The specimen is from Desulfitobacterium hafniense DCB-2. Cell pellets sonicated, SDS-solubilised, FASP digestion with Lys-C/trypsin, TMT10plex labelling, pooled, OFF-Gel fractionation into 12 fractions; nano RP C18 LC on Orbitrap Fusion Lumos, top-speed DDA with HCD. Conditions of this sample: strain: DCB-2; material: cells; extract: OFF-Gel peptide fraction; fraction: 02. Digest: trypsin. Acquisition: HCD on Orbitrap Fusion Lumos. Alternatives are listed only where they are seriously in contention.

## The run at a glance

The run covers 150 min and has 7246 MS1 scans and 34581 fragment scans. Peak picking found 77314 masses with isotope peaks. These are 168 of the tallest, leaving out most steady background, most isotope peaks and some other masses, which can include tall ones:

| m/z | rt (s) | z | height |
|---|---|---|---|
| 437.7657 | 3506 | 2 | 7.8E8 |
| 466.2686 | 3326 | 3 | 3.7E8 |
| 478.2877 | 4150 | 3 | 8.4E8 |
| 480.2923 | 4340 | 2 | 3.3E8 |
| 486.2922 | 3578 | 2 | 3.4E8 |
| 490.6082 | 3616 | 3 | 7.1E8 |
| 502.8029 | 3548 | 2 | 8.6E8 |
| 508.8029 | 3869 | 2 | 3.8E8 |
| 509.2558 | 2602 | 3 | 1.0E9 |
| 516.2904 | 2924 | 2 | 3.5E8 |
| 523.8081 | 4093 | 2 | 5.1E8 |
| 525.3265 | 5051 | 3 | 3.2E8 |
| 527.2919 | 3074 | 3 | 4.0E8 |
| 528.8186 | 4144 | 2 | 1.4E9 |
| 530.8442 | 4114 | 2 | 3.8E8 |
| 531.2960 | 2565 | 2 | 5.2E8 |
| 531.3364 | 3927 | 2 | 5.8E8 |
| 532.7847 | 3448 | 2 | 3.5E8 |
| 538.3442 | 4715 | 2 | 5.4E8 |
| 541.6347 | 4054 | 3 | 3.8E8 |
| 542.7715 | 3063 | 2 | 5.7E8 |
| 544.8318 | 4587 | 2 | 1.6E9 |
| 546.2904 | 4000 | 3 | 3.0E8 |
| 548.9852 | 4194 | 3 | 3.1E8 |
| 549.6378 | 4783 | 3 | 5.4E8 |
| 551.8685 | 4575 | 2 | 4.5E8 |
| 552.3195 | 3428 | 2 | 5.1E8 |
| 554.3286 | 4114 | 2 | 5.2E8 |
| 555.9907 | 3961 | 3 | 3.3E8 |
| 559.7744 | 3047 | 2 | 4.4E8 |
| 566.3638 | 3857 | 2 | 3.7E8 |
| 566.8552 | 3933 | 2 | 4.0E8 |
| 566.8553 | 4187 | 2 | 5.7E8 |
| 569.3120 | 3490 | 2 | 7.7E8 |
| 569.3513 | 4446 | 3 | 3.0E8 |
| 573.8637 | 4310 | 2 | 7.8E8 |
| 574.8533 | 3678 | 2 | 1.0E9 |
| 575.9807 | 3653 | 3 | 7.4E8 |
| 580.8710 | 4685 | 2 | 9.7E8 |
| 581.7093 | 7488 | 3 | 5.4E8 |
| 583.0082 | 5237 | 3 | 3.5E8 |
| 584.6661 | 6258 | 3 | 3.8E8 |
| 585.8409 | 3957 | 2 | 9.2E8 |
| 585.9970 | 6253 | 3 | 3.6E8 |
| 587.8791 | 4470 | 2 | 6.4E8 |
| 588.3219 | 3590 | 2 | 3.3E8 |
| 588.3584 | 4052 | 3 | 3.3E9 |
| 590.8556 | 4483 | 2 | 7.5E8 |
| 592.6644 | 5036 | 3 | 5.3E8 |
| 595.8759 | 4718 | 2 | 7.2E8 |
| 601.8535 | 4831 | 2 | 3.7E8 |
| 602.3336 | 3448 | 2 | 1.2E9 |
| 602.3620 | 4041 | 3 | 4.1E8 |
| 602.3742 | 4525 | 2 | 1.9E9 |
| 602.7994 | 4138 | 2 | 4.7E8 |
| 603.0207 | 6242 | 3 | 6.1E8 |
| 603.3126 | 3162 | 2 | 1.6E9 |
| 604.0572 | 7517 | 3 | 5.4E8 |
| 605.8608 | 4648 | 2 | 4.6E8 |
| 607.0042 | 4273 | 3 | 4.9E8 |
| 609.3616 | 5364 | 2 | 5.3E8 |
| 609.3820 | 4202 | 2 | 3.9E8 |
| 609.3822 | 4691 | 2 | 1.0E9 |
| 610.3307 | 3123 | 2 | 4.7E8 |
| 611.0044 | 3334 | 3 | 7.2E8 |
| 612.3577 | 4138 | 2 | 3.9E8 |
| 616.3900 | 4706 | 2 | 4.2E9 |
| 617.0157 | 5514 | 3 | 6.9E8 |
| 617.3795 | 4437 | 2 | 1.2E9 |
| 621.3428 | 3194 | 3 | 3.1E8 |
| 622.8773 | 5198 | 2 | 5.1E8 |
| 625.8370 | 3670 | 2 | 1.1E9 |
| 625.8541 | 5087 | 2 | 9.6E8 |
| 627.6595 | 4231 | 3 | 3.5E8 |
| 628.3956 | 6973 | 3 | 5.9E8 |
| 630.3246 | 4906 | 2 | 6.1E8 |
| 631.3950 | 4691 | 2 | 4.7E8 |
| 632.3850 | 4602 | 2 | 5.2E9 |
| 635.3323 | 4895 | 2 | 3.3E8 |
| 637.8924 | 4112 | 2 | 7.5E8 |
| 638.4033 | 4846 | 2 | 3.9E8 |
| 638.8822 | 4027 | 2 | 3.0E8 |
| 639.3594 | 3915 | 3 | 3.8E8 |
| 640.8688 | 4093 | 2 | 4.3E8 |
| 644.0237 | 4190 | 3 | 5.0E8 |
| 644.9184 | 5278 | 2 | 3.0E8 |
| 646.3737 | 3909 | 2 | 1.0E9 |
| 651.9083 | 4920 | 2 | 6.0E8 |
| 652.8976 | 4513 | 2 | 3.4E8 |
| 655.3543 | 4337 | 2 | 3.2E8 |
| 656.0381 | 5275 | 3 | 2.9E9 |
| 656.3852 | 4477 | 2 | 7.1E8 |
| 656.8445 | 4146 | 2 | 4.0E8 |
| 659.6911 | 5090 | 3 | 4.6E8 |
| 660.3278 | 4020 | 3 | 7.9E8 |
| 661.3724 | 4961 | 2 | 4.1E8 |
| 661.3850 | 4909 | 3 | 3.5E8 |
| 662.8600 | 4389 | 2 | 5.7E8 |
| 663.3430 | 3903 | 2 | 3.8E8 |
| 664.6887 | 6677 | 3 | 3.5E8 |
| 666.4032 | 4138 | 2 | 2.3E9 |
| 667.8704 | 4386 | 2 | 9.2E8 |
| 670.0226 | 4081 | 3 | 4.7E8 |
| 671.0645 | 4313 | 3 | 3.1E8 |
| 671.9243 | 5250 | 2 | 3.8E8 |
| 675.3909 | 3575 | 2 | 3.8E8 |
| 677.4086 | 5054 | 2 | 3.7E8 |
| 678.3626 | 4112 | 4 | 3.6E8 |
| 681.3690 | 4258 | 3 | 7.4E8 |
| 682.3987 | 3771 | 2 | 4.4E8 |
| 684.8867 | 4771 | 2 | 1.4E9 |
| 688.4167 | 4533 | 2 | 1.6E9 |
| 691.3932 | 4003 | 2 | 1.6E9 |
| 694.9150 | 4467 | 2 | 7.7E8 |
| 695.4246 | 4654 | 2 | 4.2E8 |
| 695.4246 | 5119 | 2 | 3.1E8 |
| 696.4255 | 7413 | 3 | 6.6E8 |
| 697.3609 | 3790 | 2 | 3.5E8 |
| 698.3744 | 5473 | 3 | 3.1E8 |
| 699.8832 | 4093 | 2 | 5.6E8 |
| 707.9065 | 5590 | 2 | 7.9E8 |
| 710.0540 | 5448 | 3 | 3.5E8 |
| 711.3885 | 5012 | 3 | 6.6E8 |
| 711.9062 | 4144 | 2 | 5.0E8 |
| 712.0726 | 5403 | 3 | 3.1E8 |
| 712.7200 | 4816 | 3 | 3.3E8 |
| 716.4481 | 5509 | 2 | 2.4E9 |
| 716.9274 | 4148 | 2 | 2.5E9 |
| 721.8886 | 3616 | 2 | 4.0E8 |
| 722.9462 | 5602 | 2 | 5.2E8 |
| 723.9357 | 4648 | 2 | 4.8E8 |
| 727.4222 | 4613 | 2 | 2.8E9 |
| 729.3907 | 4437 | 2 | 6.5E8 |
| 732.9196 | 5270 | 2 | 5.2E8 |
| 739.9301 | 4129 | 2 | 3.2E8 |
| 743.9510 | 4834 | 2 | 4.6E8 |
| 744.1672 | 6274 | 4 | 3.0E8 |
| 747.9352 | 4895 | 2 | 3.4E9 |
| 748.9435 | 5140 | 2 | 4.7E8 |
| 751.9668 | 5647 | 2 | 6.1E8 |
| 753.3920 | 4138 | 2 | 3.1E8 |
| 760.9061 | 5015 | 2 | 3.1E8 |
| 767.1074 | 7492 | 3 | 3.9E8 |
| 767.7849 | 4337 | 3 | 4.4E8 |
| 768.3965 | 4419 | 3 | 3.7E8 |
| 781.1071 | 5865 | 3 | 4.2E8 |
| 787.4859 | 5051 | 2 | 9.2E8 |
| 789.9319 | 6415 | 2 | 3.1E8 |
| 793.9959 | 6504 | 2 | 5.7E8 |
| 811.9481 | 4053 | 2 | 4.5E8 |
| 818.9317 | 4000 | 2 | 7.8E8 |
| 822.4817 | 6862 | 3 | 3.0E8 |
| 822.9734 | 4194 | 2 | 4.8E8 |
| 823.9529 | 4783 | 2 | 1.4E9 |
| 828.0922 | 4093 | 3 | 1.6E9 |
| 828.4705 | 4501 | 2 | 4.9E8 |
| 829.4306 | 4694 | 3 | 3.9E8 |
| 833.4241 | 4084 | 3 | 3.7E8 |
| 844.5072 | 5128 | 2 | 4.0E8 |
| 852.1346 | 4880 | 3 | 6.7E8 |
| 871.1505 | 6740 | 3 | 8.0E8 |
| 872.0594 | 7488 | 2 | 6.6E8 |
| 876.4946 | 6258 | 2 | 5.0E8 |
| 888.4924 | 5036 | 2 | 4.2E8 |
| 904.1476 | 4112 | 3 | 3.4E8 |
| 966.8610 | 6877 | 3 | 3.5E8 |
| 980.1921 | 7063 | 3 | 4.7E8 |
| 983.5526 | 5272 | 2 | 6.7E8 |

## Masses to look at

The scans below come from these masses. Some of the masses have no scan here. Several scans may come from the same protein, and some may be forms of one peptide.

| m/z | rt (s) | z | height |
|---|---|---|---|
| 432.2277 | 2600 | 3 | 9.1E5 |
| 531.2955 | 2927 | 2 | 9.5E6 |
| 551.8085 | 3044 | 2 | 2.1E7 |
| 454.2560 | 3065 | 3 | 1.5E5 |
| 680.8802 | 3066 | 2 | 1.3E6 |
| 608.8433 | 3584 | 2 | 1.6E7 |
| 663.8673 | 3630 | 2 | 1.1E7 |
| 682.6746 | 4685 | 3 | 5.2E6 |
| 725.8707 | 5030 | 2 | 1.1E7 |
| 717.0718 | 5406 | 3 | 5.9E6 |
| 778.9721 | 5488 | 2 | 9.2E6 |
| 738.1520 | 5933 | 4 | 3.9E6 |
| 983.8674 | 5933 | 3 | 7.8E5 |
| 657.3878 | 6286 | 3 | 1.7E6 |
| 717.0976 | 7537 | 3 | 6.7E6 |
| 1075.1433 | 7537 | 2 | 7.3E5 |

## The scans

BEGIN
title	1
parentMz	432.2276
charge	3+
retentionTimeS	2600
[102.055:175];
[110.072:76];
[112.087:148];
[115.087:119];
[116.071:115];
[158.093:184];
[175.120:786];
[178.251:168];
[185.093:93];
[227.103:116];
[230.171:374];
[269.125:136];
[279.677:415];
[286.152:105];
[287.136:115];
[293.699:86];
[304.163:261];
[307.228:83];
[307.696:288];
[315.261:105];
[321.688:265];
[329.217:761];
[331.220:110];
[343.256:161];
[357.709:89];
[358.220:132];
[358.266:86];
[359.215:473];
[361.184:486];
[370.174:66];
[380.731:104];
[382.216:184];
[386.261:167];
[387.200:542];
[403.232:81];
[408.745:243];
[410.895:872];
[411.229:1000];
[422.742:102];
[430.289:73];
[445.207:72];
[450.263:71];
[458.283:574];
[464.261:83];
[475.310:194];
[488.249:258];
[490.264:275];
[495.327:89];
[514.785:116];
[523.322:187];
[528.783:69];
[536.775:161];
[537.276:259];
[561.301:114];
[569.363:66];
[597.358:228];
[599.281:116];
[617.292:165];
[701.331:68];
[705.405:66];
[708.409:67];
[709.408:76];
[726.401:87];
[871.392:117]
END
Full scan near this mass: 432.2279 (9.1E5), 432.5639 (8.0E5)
Proposed peptides:
1. [+229.1629]-IDRETM[+15.9949]ER: 99%
From: Ornithine carbamoyltransferase (Dhaf_0794, B8FWX1)
Assignments: 102.055 is imm E; 112.087 is imm R-NH3; 158.093 is y1-NH3; 175.120 is y1; 230.171 is cleaved tag; 286.152 is y2-H2O; 287.136 is y2-NH3; 304.163 is y2; 307.696 is b3++; 315.261 is a1; 343.256 is b1; 387.200 is y3-CH4SO; 410.895 is precursor-CH4SO+++; 411.229 is precursor-CH4SO+++ isotope; 422.742 is b5++; 430.289 is a2; 458.283 is b2; 488.249 is y4-CH4SO; 597.358 is b3-NH3; 617.292 is y5-CH4SO; 726.401 is b4-NH3

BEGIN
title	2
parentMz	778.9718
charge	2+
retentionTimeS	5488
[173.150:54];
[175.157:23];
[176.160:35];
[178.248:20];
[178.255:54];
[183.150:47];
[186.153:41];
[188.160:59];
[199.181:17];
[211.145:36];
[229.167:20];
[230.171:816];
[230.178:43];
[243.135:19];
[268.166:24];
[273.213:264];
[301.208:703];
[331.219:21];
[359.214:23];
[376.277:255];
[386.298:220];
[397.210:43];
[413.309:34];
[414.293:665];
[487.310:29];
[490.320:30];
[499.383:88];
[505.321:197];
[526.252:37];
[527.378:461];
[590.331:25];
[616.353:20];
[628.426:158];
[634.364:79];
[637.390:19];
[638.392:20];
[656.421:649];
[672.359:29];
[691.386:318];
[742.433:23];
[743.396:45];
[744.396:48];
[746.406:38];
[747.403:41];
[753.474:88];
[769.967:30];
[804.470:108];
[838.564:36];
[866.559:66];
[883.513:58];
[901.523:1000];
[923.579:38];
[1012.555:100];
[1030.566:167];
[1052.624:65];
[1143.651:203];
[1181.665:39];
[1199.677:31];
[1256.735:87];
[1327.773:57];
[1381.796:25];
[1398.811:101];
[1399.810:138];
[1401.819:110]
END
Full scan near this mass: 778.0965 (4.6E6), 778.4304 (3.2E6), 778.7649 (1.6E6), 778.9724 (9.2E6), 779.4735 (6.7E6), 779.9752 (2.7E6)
Proposed peptides:
1. [+229.1629]-AILEPLGEEK[+229.1629]: 99%
From: Putative ATP-dependent helicase (Dhaf_4009, B8FT03)
Assignments: 183.150 is PL-CO internal; 211.145 is PL internal; 230.171 is cleaved tag; 243.135 is LE internal; 268.166 is PLG internal; 273.213 is a1; 301.208 is b1; 376.277 is y1; 386.298 is a2; 397.210 is EPLG internal; 414.293 is b2; 487.310 is y2-H2O; 499.383 is a3; 505.321 is y2; 526.252 is PLGEE internal; 527.378 is b3; 616.353 is y3-H2O; 628.426 is a4; 634.364 is y3; 656.421 is b4; 691.386 is y4; 753.474 is b5; 769.967 is precursor-H2O++; 804.470 is y5; 838.564 is a6; 866.559 is b6; 883.513 is y6-H2O; 901.523 is y6; 923.579 is b7; 1012.555 is y7-H2O; 1030.566 is y7; 1052.624 is b8; 1143.651 is y8; 1181.665 is b9; 1256.735 is y9

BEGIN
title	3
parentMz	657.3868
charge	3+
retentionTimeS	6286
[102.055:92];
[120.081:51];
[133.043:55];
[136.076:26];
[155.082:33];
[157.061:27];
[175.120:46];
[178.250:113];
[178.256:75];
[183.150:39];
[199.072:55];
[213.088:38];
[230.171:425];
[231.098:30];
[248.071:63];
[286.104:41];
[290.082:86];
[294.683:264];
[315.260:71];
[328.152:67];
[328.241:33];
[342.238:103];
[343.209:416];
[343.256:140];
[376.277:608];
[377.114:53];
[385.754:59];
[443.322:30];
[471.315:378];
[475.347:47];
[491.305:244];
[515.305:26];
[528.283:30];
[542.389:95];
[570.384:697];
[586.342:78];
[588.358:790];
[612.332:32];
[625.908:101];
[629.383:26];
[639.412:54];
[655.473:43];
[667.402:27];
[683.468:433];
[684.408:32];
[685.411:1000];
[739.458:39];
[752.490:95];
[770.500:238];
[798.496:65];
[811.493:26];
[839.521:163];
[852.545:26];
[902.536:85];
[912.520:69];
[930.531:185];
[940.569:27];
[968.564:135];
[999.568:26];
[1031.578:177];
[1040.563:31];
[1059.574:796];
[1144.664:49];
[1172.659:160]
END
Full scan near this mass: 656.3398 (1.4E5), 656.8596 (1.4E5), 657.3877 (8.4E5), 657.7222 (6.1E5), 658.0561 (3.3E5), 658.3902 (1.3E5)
Proposed peptides:
1. [+229.1629]-LQVISC[+57.0215]EILPPDK[+229.1629]: 99%
From: Uncharacterized protein (Dhaf_4104, B8FTM1)
Assignments: 102.055 is imm E; 133.043 is imm C(cam); 213.088 is PD internal; 230.171 is cleaved tag; 248.071 is SC[+57.0215] internal; 290.082 is C[+57.0215]E internal; 294.683 is y3++; 315.260 is a1; 343.209 is y4++; 343.256 is b1; 376.277 is y1; 377.114 is SC[+57.0215]E internal; 443.322 is a2; 471.315 is b2; 491.305 is y2; 542.389 is a3; 570.384 is b3; 588.358 is y3; 655.473 is a4; 667.402 is y4-H2O; 683.468 is b4; 685.411 is y4; 752.490 is b5-H2O; 770.500 is b5; 798.496 is y5; 902.536 is a6; 912.520 is b6-H2O; 930.531 is b6; 1031.578 is a7; 1059.574 is b7; 1144.664 is a8; 1172.659 is b8

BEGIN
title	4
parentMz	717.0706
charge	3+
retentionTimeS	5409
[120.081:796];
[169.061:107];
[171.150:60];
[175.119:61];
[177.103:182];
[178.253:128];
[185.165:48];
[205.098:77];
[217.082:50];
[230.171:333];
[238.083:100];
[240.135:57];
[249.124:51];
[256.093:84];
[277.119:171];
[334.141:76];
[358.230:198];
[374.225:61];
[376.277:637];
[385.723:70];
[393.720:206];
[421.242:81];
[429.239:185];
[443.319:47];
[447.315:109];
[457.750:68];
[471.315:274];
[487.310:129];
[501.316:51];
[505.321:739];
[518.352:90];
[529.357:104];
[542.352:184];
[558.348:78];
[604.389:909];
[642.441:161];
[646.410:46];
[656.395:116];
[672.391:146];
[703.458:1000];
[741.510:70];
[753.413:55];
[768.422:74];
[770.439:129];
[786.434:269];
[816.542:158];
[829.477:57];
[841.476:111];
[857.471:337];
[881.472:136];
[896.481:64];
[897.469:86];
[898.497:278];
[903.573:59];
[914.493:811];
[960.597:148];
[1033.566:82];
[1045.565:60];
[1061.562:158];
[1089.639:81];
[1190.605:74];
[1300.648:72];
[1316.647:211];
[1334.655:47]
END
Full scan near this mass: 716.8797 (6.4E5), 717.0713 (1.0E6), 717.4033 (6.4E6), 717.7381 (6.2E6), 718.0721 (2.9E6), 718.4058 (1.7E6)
Proposed peptides:
1. [+229.1629]-SLVLVGSAAAEM[+15.9949]EQAAK[+229.1629]: 85%
From: UDP-N-acetylmuramoylalanine--D-glutamate ligase (murD, B8FT58)
Assignments: 230.171 is cleaved tag; 376.277 is y1; 447.315 is y2; 518.352 is y3; 529.357 is b3; 642.441 is b4; 646.410 is y4; 741.510 is b5; 1334.655 is y11-NH3

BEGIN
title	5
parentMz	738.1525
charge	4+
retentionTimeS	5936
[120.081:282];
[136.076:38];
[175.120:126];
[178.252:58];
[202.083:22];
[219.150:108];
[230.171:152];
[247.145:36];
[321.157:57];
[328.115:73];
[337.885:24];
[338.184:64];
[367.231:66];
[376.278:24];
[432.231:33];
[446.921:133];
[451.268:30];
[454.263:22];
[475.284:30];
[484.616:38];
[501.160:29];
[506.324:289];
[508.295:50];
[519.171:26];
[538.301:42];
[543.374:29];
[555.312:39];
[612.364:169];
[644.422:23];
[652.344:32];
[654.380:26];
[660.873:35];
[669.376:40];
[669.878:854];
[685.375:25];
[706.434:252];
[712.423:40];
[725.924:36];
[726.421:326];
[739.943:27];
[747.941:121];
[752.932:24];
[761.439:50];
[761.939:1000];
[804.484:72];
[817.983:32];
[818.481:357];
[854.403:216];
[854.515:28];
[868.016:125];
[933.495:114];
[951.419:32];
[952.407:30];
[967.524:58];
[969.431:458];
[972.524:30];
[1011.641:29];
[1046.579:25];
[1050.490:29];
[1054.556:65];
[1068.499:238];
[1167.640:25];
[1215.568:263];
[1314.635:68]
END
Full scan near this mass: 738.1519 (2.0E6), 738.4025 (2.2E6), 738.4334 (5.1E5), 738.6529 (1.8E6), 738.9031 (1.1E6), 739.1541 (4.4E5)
Proposed peptides:
1. [+229.1629]-HSTVK[+229.1629]PDDIAIVFVDDSNSIYR: 99%
From: Putative ATP-dependent helicase (Dhaf_4009, B8FT03)
Assignments: 120.081 is imm F; 136.076 is imm Y; 175.120 is y1; 202.083 is SN internal; 219.150 is VF-CO internal; 230.171 is cleaved tag; 247.145 is VF internal; 321.157 is y2-NH3; 328.115 is PDD internal; 337.885 is b5+++; 338.184 is y2; 367.231 is b1; 446.921 is b8+++; 451.268 is y3; 454.263 is b2; 484.616 is b9+++; 506.324 is b5++; 508.295 is b10+++; 538.301 is y4; 555.312 is b3; 612.364 is b7++; 652.344 is y5; 654.380 is b4; 660.873 is b8-H2O++; 669.878 is b8++; 685.375 is K[+229.1629]PDD internal; 726.421 is b9++; 752.932 is b10-H2O++; 761.939 is b10++; 818.481 is b11++; 854.403 is y7; 868.016 is b12++; 951.419 is y8-H2O; 952.407 is y8-NH3; 969.431 is y8; 1011.641 is b5; 1050.490 is y9-H2O; 1068.499 is y9; 1215.568 is y10; 1314.635 is y11

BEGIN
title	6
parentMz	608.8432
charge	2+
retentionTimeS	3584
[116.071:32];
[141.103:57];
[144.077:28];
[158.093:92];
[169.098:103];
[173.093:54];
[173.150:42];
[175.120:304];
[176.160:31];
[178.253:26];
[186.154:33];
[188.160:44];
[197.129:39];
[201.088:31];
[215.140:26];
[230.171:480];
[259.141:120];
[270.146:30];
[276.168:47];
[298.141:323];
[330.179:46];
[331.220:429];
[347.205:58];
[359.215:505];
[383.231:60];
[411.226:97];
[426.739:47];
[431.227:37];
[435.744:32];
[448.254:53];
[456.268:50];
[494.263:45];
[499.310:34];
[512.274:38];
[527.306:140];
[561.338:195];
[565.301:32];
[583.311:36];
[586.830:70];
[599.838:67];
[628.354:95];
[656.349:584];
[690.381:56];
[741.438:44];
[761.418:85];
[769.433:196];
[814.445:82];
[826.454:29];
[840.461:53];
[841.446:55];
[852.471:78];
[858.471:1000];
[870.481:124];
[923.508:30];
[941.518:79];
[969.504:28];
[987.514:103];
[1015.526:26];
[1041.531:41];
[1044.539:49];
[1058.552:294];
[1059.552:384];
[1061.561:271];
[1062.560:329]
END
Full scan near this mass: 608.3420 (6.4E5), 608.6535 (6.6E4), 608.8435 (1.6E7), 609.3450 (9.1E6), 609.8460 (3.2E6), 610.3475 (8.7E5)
Proposed peptides:
1. [+229.1629]-EPAEITATR: 99%
From: DUF3786 domain-containing protein (Dhaf_1269, B8G1B1)
Assignments: 141.103 is PA-CO internal; 158.093 is y1-NH3; 169.098 is PA internal; 173.093 is TA internal; 175.120 is y1; 197.129 is IT-H2O internal; 201.088 is AE internal; 215.140 is IT internal; 230.171 is cleaved tag; 259.141 is y2-NH3; 276.168 is y2; 298.141 is PAE internal; 330.179 is y3-NH3; 331.220 is a1; 347.205 is y3; 359.215 is b1; 411.226 is PAEI internal; 431.227 is y4-NH3; 448.254 is y4; 456.268 is b2; 499.310 is a3; 512.274 is PAEIT internal; 527.306 is b3; 561.338 is y5; 583.311 is PAEITA internal; 599.838 is precursor-H2O++; 628.354 is a4; 656.349 is b4; 690.381 is y6; 741.438 is a5; 761.418 is y7; 769.433 is b5; 840.461 is y8-H2O; 841.446 is y8-NH3; 852.471 is b6-H2O; 858.471 is y8; 870.481 is b6; 923.508 is b7-H2O; 941.518 is b7

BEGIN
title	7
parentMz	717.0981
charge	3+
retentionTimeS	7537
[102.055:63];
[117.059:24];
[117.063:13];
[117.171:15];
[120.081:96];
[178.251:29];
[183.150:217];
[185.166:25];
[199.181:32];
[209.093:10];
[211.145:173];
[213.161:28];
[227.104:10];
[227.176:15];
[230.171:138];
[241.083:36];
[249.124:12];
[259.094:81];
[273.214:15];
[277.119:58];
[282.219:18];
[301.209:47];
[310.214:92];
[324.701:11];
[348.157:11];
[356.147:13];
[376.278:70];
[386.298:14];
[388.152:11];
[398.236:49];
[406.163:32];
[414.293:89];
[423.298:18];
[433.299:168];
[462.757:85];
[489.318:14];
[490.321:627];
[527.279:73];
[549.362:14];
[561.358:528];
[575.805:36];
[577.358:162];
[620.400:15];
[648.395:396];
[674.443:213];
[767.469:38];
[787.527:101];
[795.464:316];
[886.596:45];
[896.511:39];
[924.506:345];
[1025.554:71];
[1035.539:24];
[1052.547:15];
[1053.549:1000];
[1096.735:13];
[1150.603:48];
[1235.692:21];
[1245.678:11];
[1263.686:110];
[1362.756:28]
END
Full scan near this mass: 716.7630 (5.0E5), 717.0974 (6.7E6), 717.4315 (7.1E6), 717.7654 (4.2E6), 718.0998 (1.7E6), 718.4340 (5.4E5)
Proposed peptides:
1. [+229.1629]-ALYAFEEPIVLIAGGK[+229.1629]: 99%
From: UDP-N-acetylmuramoylalanine--D-glutamate ligase (murD, B8FT58)
Assignments: 102.055 is imm E; 120.081 is imm F; 183.150 is PI-CO internal; 185.166 is IV-CO internal; 199.181 is LI-CO internal; 209.093 is EP-H2O internal; 211.145 is PI internal; 213.161 is IV internal; 227.104 is EP internal; 227.176 is LI internal; 230.171 is cleaved tag; 241.083 is EE-H2O internal; 249.124 is FE-CO internal; 259.094 is EE internal; 273.214 is a1; 277.119 is FE internal; 301.209 is b1; 310.214 is PIV internal; 348.157 is AFE internal; 356.147 is EEP internal; 376.278 is y1; 386.298 is a2; 388.152 is FEE-H2O internal; 406.163 is FEE internal; 414.293 is b2; 423.298 is PIVL internal; 433.299 is y2; 490.321 is y3; 549.362 is a3; 561.358 is y4; 577.358 is b3; 620.400 is a4; 648.395 is b4; 674.443 is y5; 767.469 is a5; 787.527 is y6; 795.464 is b5; 886.596 is y7; 896.511 is a6; 924.506 is b6; 1025.554 is a7; 1035.539 is b7-H2O; 1053.549 is b7; 1096.735 is y9; 1150.603 is b8; 1235.692 is a9; 1245.678 is b9-H2O; 1263.686 is b9; 1362.756 is b10

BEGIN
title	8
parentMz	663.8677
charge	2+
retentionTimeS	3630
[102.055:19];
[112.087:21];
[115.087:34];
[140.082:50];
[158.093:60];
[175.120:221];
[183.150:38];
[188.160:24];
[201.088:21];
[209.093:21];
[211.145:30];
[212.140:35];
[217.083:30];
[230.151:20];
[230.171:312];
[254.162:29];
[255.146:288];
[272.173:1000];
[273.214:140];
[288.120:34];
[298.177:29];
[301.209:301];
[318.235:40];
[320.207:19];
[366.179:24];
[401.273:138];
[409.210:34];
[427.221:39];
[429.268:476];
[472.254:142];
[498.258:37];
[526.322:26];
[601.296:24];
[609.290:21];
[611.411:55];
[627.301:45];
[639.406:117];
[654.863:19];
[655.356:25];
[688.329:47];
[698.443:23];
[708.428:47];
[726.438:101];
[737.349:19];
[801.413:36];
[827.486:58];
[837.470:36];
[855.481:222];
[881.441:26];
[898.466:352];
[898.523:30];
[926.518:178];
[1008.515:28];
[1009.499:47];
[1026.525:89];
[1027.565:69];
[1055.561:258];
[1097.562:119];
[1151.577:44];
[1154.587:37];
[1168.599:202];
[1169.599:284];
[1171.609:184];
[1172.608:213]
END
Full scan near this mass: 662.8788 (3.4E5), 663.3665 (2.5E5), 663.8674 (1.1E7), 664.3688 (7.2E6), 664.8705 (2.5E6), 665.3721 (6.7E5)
Proposed peptides:
1. [+229.1629]-AQPLSEAEPR: 99%
From: DUF3786 domain-containing protein (Dhaf_1269, B8G1B1)
Assignments: 102.055 is imm E; 112.087 is imm R-NH3; 158.093 is y1-NH3; 175.120 is y1; 183.150 is PL-CO internal; 201.088 is EA internal; 211.145 is PL internal; 217.083 is SE internal; 230.171 is cleaved tag; 254.162 is y2-H2O; 255.146 is y2-NH3; 272.173 is y2; 273.214 is a1; 288.120 is SEA internal; 298.177 is PLS internal; 301.209 is b1; 401.273 is a2; 427.221 is PLSE internal; 429.268 is b2; 472.254 is y4; 498.258 is PLSEA internal; 526.322 is b3; 601.296 is y5; 611.411 is a4; 627.301 is PLSEAE internal; 639.406 is b4; 654.863 is precursor-H2O++; 655.356 is precursor-NH3++; 688.329 is y6; 698.443 is a5; 708.428 is b5-H2O; 726.438 is b5; 801.413 is y7; 827.486 is a6; 837.470 is b6-H2O; 855.481 is b6; 881.441 is y8-NH3; 898.466 is y8; 898.523 is a7; 926.518 is b7; 1008.515 is y9-H2O; 1009.499 is y9-NH3; 1026.525 is y9; 1027.565 is a8; 1055.561 is b8

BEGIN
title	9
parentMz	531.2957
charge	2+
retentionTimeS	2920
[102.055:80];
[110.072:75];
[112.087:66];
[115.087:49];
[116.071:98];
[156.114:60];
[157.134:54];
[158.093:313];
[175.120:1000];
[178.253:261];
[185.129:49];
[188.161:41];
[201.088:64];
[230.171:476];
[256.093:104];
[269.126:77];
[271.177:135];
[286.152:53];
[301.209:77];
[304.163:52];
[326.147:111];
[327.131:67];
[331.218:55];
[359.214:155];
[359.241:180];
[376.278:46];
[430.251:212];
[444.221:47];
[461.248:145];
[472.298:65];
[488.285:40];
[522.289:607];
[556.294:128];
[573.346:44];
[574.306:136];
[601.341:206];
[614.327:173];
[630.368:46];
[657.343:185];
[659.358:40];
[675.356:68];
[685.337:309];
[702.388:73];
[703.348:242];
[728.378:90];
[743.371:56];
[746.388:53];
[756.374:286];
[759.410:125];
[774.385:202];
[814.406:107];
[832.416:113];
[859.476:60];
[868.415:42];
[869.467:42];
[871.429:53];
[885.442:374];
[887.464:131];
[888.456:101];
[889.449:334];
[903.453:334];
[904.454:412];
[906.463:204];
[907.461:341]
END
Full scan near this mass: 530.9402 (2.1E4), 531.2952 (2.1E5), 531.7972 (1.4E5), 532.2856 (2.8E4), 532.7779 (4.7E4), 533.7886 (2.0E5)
Proposed peptides:
1. [+229.1629]-ELETGQR: 95%
From: Uncharacterized protein (Dhaf_4104, B8FTM1)
Assignments: 102.055 is imm E; 112.087 is imm R-NH3; 158.093 is y1-NH3; 175.120 is y1; 230.171 is cleaved tag; 286.152 is y2-NH3; 331.218 is a1; 359.214 is b1; 444.221 is y4-NH3; 461.248 is y4; 472.298 is b2; 522.289 is precursor-H2O++; 573.346 is a3; 601.341 is b3; 702.388 is b4; 759.410 is b5; 859.476 is a6; 887.464 is b6

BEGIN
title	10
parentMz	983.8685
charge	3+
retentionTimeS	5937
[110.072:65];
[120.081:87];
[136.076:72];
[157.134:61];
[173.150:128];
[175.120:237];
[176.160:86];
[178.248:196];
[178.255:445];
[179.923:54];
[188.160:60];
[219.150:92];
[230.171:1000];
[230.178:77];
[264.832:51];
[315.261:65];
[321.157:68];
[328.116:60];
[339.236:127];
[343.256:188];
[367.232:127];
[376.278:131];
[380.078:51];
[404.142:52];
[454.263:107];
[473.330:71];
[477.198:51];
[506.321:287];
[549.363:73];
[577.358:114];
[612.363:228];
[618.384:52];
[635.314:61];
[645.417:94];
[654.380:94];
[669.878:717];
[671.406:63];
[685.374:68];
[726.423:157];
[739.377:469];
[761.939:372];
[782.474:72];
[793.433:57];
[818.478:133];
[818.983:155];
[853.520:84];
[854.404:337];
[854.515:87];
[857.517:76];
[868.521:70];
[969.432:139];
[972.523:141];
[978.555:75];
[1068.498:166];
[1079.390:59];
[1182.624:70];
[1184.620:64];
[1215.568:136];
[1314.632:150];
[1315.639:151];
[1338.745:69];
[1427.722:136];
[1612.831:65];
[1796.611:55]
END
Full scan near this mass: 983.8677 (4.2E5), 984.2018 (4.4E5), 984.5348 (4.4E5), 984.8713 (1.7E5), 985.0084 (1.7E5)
Same neutral mass as scan 5, in a different charge state and at about the same time. Recurring here: that scan's b10++, b11++, y1, y7, y8, y9, y10 and y11.
Proposed peptides:
1. [+229.1629]-HSTVK[+229.1629]PDDIAIVFVDDSNSIYR: 99%
From: Putative ATP-dependent helicase (Dhaf_4009, B8FT03)
Assignments: 110.072 is imm H; 120.081 is imm F; 136.076 is imm Y; 175.120 is y1; 230.171 is cleaved tag; 321.157 is y2-NH3; 328.116 is PDD internal; 339.236 is a1; 367.232 is b1; 404.142 is DSNS internal; 454.263 is b2; 477.198 is FVDD internal; 506.321 is b5++; 612.363 is b7++; 635.314 is y5-NH3; 645.417 is STVK[+229.1629] internal; 654.380 is b4; 669.878 is b8++; 685.374 is K[+229.1629]PDD internal; 726.423 is b9++; 739.377 is y6; 761.939 is b10++; 818.478 is b11++; 818.983 is b11++ isotope; 854.404 is y7; 969.432 is y8; 1068.498 is y9; 1215.568 is y10; 1314.632 is y11; 1315.639 is y11 isotope; 1338.745 is b8; 1427.722 is y12

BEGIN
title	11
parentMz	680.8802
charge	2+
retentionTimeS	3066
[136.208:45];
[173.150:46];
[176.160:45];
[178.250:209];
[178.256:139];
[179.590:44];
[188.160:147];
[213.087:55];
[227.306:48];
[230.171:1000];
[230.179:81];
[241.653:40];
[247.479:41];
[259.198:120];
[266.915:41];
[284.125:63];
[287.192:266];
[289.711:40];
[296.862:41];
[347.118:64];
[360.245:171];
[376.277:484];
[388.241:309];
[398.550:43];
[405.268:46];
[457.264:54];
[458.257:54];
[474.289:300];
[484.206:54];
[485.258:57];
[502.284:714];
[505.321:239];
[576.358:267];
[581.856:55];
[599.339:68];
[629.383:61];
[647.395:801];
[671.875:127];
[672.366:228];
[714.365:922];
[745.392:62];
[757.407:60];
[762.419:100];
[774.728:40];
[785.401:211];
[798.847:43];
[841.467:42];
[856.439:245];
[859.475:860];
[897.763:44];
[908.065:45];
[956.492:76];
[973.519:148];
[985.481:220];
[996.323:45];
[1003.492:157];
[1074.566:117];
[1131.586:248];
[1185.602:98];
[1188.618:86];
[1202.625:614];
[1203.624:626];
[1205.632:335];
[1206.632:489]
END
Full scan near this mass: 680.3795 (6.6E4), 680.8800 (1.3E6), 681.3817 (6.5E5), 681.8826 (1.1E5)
Proposed peptides:
1. [+229.1629]-GTNPDAAEK[+229.1629]: 99%
From: UDP-N-acetylmuramoylalanine--D-glutamate ligase (murD, B8FT58)
Assignments: 213.087 is PD internal; 230.171 is cleaved tag; 259.198 is a1; 284.125 is PDA internal; 287.192 is b1; 360.245 is a2; 376.277 is y1; 388.241 is b2; 474.289 is a3; 484.206 is PDAAE internal; 485.258 is b3-NH3; 502.284 is b3; 505.321 is y2; 576.358 is y3; 599.339 is b4; 629.383 is y4-H2O; 647.395 is y4; 671.875 is precursor-H2O++; 672.366 is precursor-NH3++; 714.365 is b5; 745.392 is y5-NH3; 757.407 is a6; 762.419 is y5; 785.401 is b6; 841.467 is y6-H2O; 856.439 is b7; 859.475 is y6; 956.492 is y7-NH3; 973.519 is y7; 985.481 is b8; 1074.566 is y8

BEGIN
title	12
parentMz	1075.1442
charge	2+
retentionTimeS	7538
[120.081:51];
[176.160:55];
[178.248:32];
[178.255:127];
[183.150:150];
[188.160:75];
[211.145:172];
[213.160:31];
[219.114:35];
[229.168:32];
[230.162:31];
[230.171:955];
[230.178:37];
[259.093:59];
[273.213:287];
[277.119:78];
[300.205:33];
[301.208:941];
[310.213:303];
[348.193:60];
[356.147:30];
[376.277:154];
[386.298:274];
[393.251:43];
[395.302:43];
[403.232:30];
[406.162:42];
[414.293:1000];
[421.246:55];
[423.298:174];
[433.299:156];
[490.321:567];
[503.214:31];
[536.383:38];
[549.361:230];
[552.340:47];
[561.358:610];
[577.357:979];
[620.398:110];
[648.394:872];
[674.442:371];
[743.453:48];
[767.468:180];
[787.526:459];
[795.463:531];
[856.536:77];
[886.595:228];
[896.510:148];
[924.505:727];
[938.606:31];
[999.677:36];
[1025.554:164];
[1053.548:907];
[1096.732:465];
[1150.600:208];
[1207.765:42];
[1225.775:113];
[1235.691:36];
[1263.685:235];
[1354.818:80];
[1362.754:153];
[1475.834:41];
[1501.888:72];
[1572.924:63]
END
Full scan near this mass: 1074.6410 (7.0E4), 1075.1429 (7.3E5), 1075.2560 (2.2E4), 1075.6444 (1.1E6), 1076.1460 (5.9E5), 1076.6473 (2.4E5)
The same neutral mass as scan 7, in a different charge state and at about the same time. Recurring here: scan 7's y1, y2, y3, y4, y5, y6, y7 and y9.
Proposed peptides:
1. [+229.1629]-ALYAFEEPIVLIAGGK[+229.1629]: 99%
From: UDP-N-acetylmuramoylalanine--D-glutamate ligase (murD, B8FT58)
Assignments: 120.081 is imm F; 183.150 is PI-CO internal; 211.145 is PI internal; 213.160 is IV internal; 219.114 is AF internal; 230.171 is cleaved tag; 259.093 is EE internal; 273.213 is a1; 277.119 is FE internal; 301.208 is b1; 310.213 is PIV internal; 348.193 is LYA internal; 356.147 is EEP internal; 376.277 is y1; 386.298 is a2; 406.162 is FEE internal; 414.293 is b2; 423.298 is PIVL internal; 433.299 is y2; 490.321 is y3; 503.214 is FEEP internal; 536.383 is PIVLI internal; 549.361 is a3; 561.358 is y4; 577.357 is b3; 620.398 is a4; 648.394 is b4; 674.442 is y5; 767.468 is a5; 787.526 is y6; 795.463 is b5; 886.595 is y7; 896.510 is a6; 924.505 is b6; 999.677 is y8; 1025.554 is a7; 1053.548 is b7; 1096.732 is y9; 1150.600 is b8; 1207.765 is y10-H2O; 1225.775 is y10; 1235.691 is a9; 1263.685 is b9; 1354.818 is y11; 1362.754 is b10; 1475.834 is b11; 1501.888 is y12; 1572.924 is y13

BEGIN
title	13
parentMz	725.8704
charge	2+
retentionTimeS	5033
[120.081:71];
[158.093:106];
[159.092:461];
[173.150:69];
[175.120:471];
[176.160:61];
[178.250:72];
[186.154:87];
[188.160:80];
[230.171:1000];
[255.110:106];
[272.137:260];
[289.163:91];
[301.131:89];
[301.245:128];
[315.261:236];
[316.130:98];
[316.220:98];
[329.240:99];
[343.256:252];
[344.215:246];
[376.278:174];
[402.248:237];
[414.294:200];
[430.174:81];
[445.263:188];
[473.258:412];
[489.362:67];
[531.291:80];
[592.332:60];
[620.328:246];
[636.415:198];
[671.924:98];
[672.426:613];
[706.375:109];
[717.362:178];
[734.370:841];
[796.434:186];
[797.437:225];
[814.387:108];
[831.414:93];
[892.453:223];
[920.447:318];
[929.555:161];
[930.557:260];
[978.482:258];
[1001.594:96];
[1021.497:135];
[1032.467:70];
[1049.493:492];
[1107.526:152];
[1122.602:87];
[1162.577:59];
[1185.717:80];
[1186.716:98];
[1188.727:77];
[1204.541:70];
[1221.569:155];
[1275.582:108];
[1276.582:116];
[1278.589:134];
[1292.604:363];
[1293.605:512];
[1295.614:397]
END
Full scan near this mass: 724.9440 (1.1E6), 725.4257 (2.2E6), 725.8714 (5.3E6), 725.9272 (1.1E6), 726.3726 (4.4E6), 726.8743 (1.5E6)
Proposed peptides:
1. [+229.1629]-NEFNWEINR: 99%
From: Putative ATP-dependent helicase (Dhaf_4009, B8FT03)
Assignments: 120.081 is imm F; 158.093 is y1-NH3; 159.092 is imm W; 175.120 is y1; 230.171 is cleaved tag; 272.137 is y2-NH3; 289.163 is y2; 301.131 is NW internal; 316.130 is WE internal; 316.220 is a1; 344.215 is b1; 402.248 is y3; 430.174 is NWE internal; 445.263 is a2; 473.258 is b2; 531.291 is y4; 592.332 is a3; 620.328 is b3; 706.375 is a4; 734.370 is b4; 814.387 is y6-NH3; 831.414 is y6; 892.453 is a5; 920.447 is b5; 978.482 is y7; 1021.497 is a6; 1032.467 is b6-NH3; 1049.493 is b6; 1107.526 is y8; 1162.577 is b7

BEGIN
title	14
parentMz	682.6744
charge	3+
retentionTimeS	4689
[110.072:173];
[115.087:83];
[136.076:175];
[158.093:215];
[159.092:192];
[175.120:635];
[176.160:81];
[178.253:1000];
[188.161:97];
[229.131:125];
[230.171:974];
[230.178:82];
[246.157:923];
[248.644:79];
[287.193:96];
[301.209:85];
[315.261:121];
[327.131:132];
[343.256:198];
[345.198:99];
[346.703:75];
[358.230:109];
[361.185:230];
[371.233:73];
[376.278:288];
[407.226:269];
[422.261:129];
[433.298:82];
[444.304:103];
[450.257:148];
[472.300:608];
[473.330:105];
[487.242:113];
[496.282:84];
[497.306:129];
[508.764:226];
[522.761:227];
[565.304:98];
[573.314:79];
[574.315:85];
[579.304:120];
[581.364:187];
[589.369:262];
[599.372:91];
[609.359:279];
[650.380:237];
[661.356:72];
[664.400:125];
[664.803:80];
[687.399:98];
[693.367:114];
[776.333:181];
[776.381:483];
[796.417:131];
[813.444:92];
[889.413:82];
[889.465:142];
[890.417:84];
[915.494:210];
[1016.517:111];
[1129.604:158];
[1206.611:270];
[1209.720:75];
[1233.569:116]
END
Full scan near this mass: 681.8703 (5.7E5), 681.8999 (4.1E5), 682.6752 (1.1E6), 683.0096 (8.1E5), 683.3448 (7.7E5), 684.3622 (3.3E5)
Proposed peptides:
1. [+229.1629]-QRPSDC[+57.0215]AILNWDDAR: 99%
From: UDP-N-acetylmuramoylalanine--D-glutamate ligase (murD, B8FT58)
Assignments: 158.093 is y1-NH3; 159.092 is imm W; 175.120 is y1; 229.131 is y2-NH3; 230.171 is cleaved tag; 246.157 is y2; 358.230 is b1; 361.185 is y3; 407.226 is b5++; 487.242 is b6++; 497.306 is b2-NH3; 522.761 is b7++; 579.304 is b8++; 776.333 is y6; 796.417 is b5-NH3; 813.444 is b5; 889.413 is y7; 890.417 is y7 isotope; 1233.569 is y10

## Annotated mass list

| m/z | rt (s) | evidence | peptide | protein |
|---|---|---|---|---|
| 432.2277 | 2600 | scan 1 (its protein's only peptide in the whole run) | [+229.1629]-IDRETM[+15.9949]ER | Ornithine carbamoyltransferase (B8FWX1) (rests on one peptide) |
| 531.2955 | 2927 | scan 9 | [+229.1629]-ELETGQR | Uncharacterized protein (B8FTM1) |
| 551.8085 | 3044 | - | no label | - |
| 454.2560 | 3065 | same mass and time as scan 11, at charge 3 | [+229.1629]-GTNPDAAEK[+229.1629] | murD |
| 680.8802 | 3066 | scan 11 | [+229.1629]-GTNPDAAEK[+229.1629] | murD |
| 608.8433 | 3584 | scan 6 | [+229.1629]-EPAEITATR | DUF3786 domain-containing protein (B8G1B1) |
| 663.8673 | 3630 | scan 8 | [+229.1629]-AQPLSEAEPR | DUF3786 domain-containing protein (B8G1B1) |
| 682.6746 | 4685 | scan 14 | [+229.1629]-QRPSDC[+57.0215]AILNWDDAR | murD |
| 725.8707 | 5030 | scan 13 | [+229.1629]-NEFNWEINR | Putative ATP-dependent helicase (B8FT03) |
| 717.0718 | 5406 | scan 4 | [+229.1629]-SLVLVGSAAAEM[+15.9949]EQAAK[+229.1629] | murD |
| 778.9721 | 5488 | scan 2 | [+229.1629]-AILEPLGEEK[+229.1629] | Putative ATP-dependent helicase (B8FT03) |
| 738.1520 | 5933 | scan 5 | [+229.1629]-HSTVK[+229.1629]PDDIAIVFVDDSNSIYR | Putative ATP-dependent helicase (B8FT03) |
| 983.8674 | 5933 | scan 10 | [+229.1629]-HSTVK[+229.1629]PDDIAIVFVDDSNSIYR | Putative ATP-dependent helicase (B8FT03) |
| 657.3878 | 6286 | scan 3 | [+229.1629]-LQVISC[+57.0215]EILPPDK[+229.1629] | Uncharacterized protein (B8FTM1) |
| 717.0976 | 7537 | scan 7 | [+229.1629]-ALYAFEEPIVLIAGGK[+229.1629] | murD |
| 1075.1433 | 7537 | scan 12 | [+229.1629]-ALYAFEEPIVLIAGGK[+229.1629] | murD |

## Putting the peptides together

- Scans 2, 5, 10 and 13: 3 peptides of Putative ATP-dependent helicase (Dhaf_4009, B8FT03). These scans cover residues 36-45, 469-490 and 501-509 of its 677 residues.
- Scans 3 and 9: 2 peptides of Uncharacterized protein (Dhaf_4104, B8FTM1). These scans cover residues 121-127 and 137-149 of its 167 residues.
- Scans 4, 7, 11, 12 and 14: 4 peptides of UDP-N-acetylmuramoylalanine--D-glutamate ligase (murD, B8FT58). These scans cover residues 209-223, 331-355 and 374-390 of its 454 residues.
- Scans 6 and 8: 2 peptides of DUF3786 domain-containing protein (Dhaf_1269, B8G1B1). These scans cover residues 20-28 and 81-90 of its 209 residues.